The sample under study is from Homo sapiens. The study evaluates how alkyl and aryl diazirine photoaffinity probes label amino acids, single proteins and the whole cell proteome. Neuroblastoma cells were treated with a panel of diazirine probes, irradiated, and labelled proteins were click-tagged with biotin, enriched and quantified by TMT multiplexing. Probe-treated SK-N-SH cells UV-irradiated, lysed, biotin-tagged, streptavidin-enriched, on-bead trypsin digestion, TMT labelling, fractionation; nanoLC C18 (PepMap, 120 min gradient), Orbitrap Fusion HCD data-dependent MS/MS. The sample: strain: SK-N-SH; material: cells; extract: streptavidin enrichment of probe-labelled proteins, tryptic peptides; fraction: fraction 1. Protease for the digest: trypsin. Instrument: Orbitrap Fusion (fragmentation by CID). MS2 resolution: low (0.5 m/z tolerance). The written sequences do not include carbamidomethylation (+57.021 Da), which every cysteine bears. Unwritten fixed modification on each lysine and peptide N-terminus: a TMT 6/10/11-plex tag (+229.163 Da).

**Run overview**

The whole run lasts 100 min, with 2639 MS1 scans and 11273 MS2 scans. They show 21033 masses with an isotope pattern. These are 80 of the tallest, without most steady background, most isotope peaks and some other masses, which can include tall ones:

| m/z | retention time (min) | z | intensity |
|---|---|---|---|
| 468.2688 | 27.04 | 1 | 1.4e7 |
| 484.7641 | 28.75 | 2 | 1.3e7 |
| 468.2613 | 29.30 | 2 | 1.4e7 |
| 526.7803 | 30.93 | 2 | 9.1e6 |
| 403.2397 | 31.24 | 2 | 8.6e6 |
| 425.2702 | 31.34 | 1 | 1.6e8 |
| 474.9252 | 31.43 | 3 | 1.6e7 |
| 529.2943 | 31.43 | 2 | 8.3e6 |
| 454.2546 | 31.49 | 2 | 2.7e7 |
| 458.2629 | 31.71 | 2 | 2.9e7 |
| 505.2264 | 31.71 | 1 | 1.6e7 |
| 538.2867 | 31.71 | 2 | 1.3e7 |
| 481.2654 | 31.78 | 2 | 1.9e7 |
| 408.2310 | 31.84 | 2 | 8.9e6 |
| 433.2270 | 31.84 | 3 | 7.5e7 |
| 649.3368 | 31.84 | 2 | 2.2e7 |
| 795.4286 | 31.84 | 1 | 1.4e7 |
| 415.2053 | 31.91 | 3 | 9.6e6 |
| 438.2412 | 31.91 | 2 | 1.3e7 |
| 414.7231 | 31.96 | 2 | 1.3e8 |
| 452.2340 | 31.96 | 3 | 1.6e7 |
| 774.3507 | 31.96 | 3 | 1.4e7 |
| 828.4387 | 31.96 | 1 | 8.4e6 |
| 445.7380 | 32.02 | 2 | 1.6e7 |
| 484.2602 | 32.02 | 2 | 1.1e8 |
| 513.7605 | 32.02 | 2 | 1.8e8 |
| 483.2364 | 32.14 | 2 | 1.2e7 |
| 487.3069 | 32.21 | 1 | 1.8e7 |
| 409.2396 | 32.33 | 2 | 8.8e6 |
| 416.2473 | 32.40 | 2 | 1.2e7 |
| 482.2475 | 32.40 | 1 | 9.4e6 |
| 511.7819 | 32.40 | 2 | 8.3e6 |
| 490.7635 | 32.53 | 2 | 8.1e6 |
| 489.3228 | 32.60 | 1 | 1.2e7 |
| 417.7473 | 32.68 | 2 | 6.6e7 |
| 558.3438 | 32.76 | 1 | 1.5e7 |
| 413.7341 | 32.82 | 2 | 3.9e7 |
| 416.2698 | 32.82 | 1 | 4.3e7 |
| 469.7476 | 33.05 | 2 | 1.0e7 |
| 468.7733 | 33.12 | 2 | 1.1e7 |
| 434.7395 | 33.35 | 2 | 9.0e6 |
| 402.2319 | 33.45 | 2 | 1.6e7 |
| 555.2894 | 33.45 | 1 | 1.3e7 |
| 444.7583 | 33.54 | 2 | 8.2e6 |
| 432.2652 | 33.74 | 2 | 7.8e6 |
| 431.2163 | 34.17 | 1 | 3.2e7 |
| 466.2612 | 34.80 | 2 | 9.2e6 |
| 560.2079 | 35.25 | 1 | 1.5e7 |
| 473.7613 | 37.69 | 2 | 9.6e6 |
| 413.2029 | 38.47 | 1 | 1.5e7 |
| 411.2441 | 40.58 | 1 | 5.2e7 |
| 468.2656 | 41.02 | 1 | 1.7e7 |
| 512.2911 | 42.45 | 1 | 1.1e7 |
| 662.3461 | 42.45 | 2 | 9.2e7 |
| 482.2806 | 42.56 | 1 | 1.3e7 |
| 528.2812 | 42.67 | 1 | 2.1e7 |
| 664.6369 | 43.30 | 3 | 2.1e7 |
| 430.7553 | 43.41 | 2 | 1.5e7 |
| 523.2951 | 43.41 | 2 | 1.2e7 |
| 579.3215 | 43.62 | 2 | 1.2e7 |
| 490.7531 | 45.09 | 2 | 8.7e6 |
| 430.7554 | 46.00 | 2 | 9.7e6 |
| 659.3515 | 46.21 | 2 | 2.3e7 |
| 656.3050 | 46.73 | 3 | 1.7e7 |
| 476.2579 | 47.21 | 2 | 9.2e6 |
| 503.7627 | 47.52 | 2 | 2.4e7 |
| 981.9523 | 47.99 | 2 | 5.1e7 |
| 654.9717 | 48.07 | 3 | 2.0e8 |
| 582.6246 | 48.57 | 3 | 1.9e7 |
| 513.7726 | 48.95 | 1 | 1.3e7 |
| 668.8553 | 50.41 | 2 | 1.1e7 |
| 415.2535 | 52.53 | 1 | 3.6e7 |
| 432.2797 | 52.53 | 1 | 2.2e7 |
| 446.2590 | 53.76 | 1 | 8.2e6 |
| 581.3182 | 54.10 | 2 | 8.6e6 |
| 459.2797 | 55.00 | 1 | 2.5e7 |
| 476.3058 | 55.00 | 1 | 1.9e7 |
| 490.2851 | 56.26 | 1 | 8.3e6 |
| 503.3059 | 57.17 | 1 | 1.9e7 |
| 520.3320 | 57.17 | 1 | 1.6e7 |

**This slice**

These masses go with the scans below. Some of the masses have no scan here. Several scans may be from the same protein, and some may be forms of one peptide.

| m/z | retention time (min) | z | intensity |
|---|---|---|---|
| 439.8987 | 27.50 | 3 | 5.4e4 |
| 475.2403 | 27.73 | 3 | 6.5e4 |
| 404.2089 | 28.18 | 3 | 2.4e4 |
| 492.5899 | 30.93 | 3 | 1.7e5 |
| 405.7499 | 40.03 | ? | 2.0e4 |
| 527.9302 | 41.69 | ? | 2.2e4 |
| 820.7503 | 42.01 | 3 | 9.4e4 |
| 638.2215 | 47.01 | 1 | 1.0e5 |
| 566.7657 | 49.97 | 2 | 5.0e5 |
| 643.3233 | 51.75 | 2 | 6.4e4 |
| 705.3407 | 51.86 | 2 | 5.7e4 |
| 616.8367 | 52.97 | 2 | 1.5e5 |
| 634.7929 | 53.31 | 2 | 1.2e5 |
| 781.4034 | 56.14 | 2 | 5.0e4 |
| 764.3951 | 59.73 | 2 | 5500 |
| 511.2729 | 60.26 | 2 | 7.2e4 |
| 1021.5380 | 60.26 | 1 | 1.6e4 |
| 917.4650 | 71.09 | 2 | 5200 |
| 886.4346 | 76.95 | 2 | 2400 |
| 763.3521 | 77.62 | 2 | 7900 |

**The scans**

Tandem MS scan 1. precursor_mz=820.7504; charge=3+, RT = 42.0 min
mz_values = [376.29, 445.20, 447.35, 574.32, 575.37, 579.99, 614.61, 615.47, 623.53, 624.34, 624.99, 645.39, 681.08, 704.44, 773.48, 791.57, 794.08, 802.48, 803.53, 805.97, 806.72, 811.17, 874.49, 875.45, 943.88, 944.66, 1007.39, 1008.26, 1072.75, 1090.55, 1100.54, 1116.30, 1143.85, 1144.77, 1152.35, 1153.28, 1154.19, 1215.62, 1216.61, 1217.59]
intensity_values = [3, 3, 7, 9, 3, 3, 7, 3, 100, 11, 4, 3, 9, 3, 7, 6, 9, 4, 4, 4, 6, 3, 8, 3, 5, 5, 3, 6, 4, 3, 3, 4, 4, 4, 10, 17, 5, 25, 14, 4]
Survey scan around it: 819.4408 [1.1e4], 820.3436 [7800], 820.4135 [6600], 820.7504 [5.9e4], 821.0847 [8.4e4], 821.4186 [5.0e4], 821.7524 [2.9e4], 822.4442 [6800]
Likeliest peptide: SGAEAQTPEDSPNRSGAEAK
Certainty: high
Explained peaks: y10++ at 623.53, b10 at 1215.62, b10 isotope at 1216.61, y11++ at 681.08, b4 at 574.32, y13++ at 794.08, b7 at 874.49, y2 at 447.35, y6 at 791.57, y19++ at 1072.75, b7 isotope at 875.45, y5 at 704.44, b9 at 1100.54, b5 at 645.39, y1 at 376.29, y9++ at 579.99, b4 isotope at 575.37, b3 at 445.20

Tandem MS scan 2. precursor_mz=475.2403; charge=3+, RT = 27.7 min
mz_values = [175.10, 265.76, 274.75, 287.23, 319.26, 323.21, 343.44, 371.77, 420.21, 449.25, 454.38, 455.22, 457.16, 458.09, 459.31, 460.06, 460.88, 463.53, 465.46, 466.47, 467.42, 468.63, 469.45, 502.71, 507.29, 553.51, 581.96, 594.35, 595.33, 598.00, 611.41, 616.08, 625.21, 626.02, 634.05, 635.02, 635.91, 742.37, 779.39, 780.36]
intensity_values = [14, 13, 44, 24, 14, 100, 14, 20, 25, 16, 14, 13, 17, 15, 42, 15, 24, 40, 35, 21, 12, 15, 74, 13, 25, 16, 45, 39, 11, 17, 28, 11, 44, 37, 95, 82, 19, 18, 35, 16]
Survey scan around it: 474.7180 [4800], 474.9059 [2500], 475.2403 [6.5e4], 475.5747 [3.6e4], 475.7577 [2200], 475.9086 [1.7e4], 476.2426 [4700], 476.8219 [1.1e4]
Likeliest peptide: GSRDGGASSTGSR
Certainty: high
Explained peaks: b4++ at 323.21, precursor-H2O+++ at 469.45, b11++ at 581.96, b12++ at 625.21, b8++ at 459.31, y6 at 594.35, y9 at 779.39, y4 at 420.21, y5 at 507.29, b1 at 287.23, y9 isotope at 780.36, b10++ at 553.51, y3 at 319.26, y1 at 175.10, b9++ at 502.71, b3++ at 265.76, y6 isotope at 595.33

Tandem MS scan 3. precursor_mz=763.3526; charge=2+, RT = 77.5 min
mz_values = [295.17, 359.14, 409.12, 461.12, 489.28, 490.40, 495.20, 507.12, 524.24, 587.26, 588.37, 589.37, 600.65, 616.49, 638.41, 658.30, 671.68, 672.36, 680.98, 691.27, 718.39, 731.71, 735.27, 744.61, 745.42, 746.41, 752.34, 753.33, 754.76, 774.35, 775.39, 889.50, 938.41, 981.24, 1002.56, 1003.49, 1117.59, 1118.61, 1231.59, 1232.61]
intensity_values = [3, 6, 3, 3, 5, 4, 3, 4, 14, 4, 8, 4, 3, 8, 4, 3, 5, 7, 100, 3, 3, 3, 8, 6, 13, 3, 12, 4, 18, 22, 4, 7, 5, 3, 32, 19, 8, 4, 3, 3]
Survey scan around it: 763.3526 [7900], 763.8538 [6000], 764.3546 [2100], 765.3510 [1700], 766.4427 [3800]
Likeliest peptide: SGDVWDIDNEF
Certainty: high
Explained peaks: b7 at 1002.56, b5 at 774.35, b7 isotope at 1003.49, y4 at 524.24, y6 at 752.34, y6-NH3 at 735.27, b4 at 588.37, b8 at 1117.59, b6 at 889.50, y7 at 938.41, b3 at 489.28, b4 isotope at 589.37, y4-NH3 at 507.12, b8 isotope at 1118.61, y6 isotope at 753.33, b5 isotope at 775.39, y3 at 409.12, y2 at 295.17, b9 at 1231.59

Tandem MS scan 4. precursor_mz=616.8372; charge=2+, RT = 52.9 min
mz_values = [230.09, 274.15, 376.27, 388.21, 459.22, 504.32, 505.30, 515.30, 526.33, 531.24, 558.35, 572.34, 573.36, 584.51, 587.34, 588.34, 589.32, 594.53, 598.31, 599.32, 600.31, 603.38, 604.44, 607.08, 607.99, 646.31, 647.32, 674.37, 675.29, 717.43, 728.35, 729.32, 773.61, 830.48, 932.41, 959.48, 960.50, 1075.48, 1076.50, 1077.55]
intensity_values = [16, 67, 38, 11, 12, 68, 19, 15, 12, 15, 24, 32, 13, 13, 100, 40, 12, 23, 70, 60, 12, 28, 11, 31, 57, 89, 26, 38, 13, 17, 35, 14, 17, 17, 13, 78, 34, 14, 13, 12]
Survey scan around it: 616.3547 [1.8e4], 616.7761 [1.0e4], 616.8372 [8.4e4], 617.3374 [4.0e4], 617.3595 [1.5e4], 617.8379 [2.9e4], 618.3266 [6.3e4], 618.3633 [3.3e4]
Likeliest peptide: ATEDALEVR
Certainty: high
Explained peaks: y5 at 587.34, b4 at 646.31, b7 at 959.48, y2 at 274.15, precursor-H2O++ at 607.99, y5 isotope at 588.34, b7 isotope at 960.50, b4 isotope at 647.32, b6 at 830.48, b5 at 717.43, b3 at 531.24, y8 at 932.41

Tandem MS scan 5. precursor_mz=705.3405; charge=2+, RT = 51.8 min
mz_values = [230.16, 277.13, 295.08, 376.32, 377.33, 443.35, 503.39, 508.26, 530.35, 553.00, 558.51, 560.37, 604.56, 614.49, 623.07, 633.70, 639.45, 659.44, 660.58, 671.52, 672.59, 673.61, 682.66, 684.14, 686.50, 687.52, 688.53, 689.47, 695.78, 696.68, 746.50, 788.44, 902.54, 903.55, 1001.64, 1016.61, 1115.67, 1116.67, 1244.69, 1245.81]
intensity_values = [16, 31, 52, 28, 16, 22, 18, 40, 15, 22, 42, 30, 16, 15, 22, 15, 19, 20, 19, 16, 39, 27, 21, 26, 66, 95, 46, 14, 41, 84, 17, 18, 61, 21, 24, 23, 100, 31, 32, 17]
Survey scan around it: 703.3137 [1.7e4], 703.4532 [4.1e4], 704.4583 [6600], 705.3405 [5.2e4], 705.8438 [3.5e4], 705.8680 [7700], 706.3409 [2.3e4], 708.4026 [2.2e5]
Likeliest peptide: NVSTGDVNVEM[Oxidation]
Certainty: high
Explained peaks: b9 at 1115.67, precursor-H2O++ at 696.68, b7 at 902.54, y2 at 295.08, y4 at 508.26, b10 at 1244.69, y2-H2O at 277.13, b9 isotope at 1116.67, b8 at 1016.61, b2 at 443.35, b7 isotope at 903.55, b10 isotope at 1245.81, b4-NH3 at 614.49, b3 at 530.35

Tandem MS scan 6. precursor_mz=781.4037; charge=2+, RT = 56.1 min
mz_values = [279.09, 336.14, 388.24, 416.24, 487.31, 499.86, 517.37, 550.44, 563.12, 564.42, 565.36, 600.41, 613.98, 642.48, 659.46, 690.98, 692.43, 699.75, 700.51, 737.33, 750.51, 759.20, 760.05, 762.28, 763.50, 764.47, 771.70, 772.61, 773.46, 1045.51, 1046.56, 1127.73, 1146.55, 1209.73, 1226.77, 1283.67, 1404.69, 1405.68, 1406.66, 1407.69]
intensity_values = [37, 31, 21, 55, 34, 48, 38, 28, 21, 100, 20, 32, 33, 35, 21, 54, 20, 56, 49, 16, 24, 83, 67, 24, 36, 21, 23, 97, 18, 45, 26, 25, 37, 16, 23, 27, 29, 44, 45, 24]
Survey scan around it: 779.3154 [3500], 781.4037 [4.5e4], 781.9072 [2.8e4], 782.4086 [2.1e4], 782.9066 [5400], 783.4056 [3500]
Likeliest peptide: GETPRVEEVGPY
Certainty: high
Explained peaks: b8++ or y5 at 564.42, precursor-H2O++ at 772.61, b2 at 416.24, b11++ at 690.98, b7++ at 499.86, y9 at 1045.51, b3 at 517.37, y2 at 279.09, y10 at 1146.55, b10++ at 642.48, b9++ at 613.98, y3 at 336.14, b10 at 1283.67, y9 isotope at 1046.56, b8 at 1127.73, b9 at 1226.77, a2 at 388.24, b9-NH3 at 1209.73

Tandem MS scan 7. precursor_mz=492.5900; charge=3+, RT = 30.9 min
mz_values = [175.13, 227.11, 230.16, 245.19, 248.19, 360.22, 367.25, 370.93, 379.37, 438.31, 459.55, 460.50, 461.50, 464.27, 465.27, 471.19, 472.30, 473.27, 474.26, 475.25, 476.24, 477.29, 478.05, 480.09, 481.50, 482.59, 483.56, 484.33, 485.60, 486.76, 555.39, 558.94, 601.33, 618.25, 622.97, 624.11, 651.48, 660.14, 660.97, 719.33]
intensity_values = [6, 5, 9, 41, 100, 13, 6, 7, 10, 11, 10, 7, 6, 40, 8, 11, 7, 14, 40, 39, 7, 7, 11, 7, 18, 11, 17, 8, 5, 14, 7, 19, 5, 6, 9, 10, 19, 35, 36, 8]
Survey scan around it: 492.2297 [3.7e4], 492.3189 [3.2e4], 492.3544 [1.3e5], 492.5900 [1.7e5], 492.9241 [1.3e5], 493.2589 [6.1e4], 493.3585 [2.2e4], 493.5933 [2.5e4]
Likeliest peptide: HAYRTEEQGR
Certainty: high
Explained peaks: y4++ at 245.19, b9++ at 651.48, b7++ at 558.94, precursor-H2O+++ at 486.76, y3 at 360.22, b2 or y7++ at 438.31, y4-H2O at 471.19, b4++ at 379.37, b8++ at 622.97, y6 at 719.33, y9++ at 555.39, y5 at 618.25, b1 at 367.25, y1 at 175.13, b3 at 601.33

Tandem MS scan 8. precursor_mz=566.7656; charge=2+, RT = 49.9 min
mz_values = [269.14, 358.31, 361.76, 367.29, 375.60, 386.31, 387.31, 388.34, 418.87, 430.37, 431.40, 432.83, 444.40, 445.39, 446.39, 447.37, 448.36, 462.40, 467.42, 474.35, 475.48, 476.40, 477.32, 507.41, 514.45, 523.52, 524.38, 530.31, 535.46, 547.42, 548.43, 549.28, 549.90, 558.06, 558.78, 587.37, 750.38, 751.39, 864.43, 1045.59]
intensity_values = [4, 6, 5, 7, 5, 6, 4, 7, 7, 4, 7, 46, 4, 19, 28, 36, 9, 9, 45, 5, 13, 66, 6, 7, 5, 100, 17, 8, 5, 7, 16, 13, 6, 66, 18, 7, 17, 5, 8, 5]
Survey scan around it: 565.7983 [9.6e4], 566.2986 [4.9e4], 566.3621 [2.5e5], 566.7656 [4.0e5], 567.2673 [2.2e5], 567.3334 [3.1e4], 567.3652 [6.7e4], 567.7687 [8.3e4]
Likeliest peptide: HYGYNSY
Certainty: high
Explained peaks: b6++ at 476.40, precursor-H2O++ at 558.06, b5++ at 432.83, b6-H2O++ at 467.42, b4 at 750.38, b5 at 864.43, b2 at 530.31, b1 at 367.29, b3 at 587.37, b4 isotope at 751.39, y2 at 269.14

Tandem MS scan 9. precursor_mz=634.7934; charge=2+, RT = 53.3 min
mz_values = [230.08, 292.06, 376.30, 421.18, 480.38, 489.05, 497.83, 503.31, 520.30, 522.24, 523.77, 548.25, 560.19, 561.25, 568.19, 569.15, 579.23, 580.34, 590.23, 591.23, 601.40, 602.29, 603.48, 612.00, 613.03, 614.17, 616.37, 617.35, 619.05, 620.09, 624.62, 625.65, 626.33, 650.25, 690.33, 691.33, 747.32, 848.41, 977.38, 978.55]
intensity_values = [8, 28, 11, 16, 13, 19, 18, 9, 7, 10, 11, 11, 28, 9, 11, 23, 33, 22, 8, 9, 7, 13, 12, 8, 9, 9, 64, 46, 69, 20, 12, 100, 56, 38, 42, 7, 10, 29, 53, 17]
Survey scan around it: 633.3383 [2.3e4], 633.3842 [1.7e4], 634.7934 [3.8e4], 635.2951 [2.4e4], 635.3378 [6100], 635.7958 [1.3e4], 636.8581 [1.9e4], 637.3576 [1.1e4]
Likeliest peptide: SCAAAGTECL
Certainty: high
Explained peaks: precursor-H2O++ at 625.65, b8 at 977.38, b5 at 690.33, y6 at 650.25, y5 at 579.23, b7 at 848.41, y2 at 292.06, b8 isotope at 978.55, y3 at 421.18, b4-NH3 at 602.29, b3 at 548.25, y4 at 522.24, b6 at 747.32, a4 at 591.23, b5 isotope at 691.33, b4-H2O at 601.40, a3 at 520.30

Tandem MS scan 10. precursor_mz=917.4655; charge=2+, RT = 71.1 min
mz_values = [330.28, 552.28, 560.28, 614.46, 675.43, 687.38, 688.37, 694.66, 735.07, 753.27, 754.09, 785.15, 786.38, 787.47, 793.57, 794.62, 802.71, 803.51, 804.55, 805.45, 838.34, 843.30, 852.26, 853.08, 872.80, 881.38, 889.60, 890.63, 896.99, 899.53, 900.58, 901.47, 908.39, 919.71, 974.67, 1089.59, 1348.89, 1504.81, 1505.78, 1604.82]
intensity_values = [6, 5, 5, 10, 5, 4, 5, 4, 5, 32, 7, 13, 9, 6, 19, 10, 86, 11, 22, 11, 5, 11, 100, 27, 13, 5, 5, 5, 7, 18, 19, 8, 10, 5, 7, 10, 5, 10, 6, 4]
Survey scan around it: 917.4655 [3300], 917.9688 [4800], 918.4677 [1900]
Likeliest peptide: SQDDEIGDGTTGVVVL
Certainty: high
Explained peaks: b5 at 804.55, b6-NH3 at 900.58, b6-H2O at 899.53, b5 isotope at 805.45, precursor-H2O++ at 908.39, b8 at 1089.59, b13 at 1504.81, b6-NH3 isotope at 901.47, b7 at 974.67, b13 isotope at 1505.78, y3 at 330.28, b3 at 560.28, b4 at 675.43, a6 at 889.60, b11 at 1348.89, y7 at 688.37

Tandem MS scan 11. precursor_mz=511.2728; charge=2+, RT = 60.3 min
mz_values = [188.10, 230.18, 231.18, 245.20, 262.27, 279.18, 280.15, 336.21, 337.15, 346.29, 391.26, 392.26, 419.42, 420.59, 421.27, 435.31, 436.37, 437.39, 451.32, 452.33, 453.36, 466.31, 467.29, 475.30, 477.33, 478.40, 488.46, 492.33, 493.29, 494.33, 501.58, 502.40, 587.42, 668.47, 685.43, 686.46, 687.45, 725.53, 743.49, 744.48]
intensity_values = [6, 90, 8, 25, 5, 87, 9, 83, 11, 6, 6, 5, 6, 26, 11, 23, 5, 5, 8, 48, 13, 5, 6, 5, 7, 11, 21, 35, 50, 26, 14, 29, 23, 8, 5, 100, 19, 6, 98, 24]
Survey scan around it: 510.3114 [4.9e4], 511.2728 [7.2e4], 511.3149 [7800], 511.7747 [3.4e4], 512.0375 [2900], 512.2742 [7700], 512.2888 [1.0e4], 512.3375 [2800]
Compared with scan 6, this peptide measures about 540.26 Da lighter. The peaks in common include scan 6's y2 and y3. Moved by the same mass: scan 6's b8 to 587.42 (b3 here), b9 to 686.46 (b4 here), b10 to 743.49 (b5 here).
Likeliest peptide: VEEVGPY
Certainty: fairly high
Explained peaks: b4 at 686.46, b5 at 743.49, y2 at 279.18, y3 at 336.21, precursor-H2O++ at 502.40, b5 isotope at 744.48, b3 at 587.42, y4 at 435.31, b4 isotope at 687.45, b4-H2O at 668.47, b5-H2O at 725.53, y4 isotope at 436.37

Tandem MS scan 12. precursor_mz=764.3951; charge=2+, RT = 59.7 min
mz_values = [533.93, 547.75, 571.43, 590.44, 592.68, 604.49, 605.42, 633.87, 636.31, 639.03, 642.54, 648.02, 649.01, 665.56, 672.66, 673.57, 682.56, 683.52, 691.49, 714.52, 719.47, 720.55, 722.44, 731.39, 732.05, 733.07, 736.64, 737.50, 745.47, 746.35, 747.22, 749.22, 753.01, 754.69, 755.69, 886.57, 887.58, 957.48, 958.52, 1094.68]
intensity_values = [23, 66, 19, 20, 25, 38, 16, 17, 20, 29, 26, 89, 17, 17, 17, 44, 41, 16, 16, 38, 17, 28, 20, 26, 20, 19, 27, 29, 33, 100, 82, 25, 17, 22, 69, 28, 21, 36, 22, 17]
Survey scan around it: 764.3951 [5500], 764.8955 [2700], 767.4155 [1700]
Likeliest peptide: LLEGEDAHLSSQ
Certainty: fairly high
Explained peaks: b10++ at 648.02, precursor-H2O++ at 755.69, b9++ at 604.49, b7 at 957.48, y8 or b6 at 886.57, b4 or y6 at 642.54, b7 isotope at 958.52, y5 at 571.43, b8 at 1094.68

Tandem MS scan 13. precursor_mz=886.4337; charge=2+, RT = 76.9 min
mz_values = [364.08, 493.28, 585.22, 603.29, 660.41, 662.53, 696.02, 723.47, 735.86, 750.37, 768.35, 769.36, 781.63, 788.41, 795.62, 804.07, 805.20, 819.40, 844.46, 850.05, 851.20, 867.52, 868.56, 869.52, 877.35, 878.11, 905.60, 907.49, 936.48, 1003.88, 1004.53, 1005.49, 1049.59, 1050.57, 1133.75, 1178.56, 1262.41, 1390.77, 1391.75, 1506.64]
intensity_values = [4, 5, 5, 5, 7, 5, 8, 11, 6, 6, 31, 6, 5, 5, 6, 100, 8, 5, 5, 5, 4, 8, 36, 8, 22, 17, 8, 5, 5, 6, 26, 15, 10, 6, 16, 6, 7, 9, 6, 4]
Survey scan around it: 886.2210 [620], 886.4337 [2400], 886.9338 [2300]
Likeliest peptide: DYGVQLVEEGADTF
Certainty: fairly high
Explained peaks: y7 at 768.35, b7 at 1004.53, precursor-H2O++ at 877.35, b8 at 1133.75, b7 isotope at 1005.49, b11 at 1390.77, y8 at 867.52, b6 at 905.60, y7-H2O at 750.37, y7 isotope at 769.36, b11 isotope at 1391.75, y5-NH3 at 493.28, y3-H2O at 364.08

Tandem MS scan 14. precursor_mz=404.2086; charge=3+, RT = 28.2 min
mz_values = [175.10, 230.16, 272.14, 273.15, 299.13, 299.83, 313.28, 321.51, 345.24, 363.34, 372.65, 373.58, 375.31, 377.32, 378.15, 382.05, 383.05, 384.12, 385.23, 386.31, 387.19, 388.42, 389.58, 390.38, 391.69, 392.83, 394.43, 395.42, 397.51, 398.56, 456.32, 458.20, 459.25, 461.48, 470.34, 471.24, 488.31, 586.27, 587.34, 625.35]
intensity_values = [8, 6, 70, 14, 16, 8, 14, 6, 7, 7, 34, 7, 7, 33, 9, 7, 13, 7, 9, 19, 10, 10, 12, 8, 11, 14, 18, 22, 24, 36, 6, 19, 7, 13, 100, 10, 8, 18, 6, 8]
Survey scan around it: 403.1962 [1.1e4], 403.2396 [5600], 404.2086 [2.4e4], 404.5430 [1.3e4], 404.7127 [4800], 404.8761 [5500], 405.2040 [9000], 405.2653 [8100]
Likeliest peptide: GNSHQGEPR
Certainty: high
Explained peaks: b7++ at 470.34, y2 at 272.14, precursor-H2O+++ at 398.56, b5++ at 377.32, y4 at 458.20, y5 at 586.27, b4++ at 313.28, b3 at 488.31, b4 at 625.35, y1 at 175.10, y4 isotope at 459.25, y5 isotope at 587.34

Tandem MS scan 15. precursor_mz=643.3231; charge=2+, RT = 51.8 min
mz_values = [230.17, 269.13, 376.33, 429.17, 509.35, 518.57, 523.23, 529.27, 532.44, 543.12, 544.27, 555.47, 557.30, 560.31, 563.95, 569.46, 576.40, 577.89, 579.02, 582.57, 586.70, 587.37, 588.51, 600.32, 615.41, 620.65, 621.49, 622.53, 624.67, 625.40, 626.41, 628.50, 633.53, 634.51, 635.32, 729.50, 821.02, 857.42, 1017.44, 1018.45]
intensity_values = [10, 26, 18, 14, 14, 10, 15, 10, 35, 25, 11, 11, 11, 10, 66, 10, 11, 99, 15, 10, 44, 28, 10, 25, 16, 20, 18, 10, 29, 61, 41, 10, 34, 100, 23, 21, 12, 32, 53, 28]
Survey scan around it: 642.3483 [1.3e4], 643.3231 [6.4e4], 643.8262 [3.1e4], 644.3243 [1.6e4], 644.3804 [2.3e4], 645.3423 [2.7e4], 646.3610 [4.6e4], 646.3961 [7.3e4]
Likeliest peptide: QLEEQCHI
Certainty: high
Explained peaks: precursor-H2O++ at 634.51, b7++ at 577.89, b6 at 1017.44, b5 at 857.42, b6 isotope at 1018.45, y2 at 269.13, b3 at 600.32, b4 at 729.50, y3 at 429.17, y4 at 557.30

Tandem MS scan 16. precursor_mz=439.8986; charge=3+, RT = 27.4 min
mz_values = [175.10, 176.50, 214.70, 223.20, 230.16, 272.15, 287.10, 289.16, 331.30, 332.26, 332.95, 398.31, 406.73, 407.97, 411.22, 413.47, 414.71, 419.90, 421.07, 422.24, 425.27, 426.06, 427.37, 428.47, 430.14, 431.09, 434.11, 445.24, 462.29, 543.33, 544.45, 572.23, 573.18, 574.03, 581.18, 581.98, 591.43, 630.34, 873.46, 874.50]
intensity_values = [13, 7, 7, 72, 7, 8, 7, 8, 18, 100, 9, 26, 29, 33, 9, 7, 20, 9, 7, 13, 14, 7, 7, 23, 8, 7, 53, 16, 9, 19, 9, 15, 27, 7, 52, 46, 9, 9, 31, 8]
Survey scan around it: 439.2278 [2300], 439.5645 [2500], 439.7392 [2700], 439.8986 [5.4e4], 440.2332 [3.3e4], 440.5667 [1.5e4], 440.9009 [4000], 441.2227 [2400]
Likeliest peptide: TNQGQDNRR
Certainty: high
Explained peaks: y3++ or b2++ at 223.20, precursor-H2O+++ at 434.11, y7 or b6 at 873.46, b3 at 573.18, y2 or b1 at 331.30, y3 or b2 at 445.24, b8++ at 572.23, y1 at 175.10, b4 at 630.34, y5+++ at 230.16, b3 isotope at 574.03

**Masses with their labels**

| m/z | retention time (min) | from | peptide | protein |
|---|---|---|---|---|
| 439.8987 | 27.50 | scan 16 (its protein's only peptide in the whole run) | TNQGQDNRR | ELAPOR2 (rests on one peptide) |
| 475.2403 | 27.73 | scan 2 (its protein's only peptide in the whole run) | GSRDGGASSTGSR | MINPP1 (rests on one peptide) |
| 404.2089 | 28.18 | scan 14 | GNSHQGEPR | KRT10 (or a close relative), a contaminant |
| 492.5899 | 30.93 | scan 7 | HAYRTEEQGR | GLG1 |
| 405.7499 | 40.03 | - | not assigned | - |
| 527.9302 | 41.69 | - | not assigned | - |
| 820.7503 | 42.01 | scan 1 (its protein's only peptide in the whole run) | SGAEAQTPEDSPNRSGAEAK | TGOLN2 (rests on one peptide) |
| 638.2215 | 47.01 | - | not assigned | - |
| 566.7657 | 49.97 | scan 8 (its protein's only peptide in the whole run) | HYGYNSY | CTSB (rests on one peptide) |
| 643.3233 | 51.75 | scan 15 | QLEEQCHI | LGB of Bos taurus, a contaminant |
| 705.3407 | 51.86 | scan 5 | NVSTGDVNVEM[Oxidation] | KRT10 (or a close relative), a contaminant |
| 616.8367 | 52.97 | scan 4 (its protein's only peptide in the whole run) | ATEDALEVR | MYO1C (rests on one peptide) |
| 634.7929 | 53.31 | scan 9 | SCAAAGTECL | Trypsin (P00761) of Sus scrofa, a contaminant |
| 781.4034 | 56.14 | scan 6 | GETPRVEEVGPY | SCARB2 |
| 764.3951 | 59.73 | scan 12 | LLEGEDAHLSSQ | KRT16 (or a close relative), a contaminant |
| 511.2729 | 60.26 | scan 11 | VEEVGPY | SCARB2 |
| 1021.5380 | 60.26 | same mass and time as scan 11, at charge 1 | VEEVGPY | SCARB2 |
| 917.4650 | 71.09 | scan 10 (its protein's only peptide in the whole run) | SQDDEIGDGTTGVVVL | CCT5 (rests on one peptide) |
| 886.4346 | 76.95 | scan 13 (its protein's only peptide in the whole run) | DYGVQLVEEGADTF | MRPL15 (rests on one peptide) |
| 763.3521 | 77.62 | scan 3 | SGDVWDIDNEF | TFRC |

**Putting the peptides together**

- Scans 5 and 14: 2 peptides of Keratin, type I cytoskeletal 10 (KRT10, P13645), a common contaminant. These scans cover residues 186-194 and 296-306 of its 584 residues.
- Scans 6 and 11: 2 peptides of Lysosome membrane protein 2 (SCARB2, Q14108). These scans cover residues 78-89 of its 478 residues.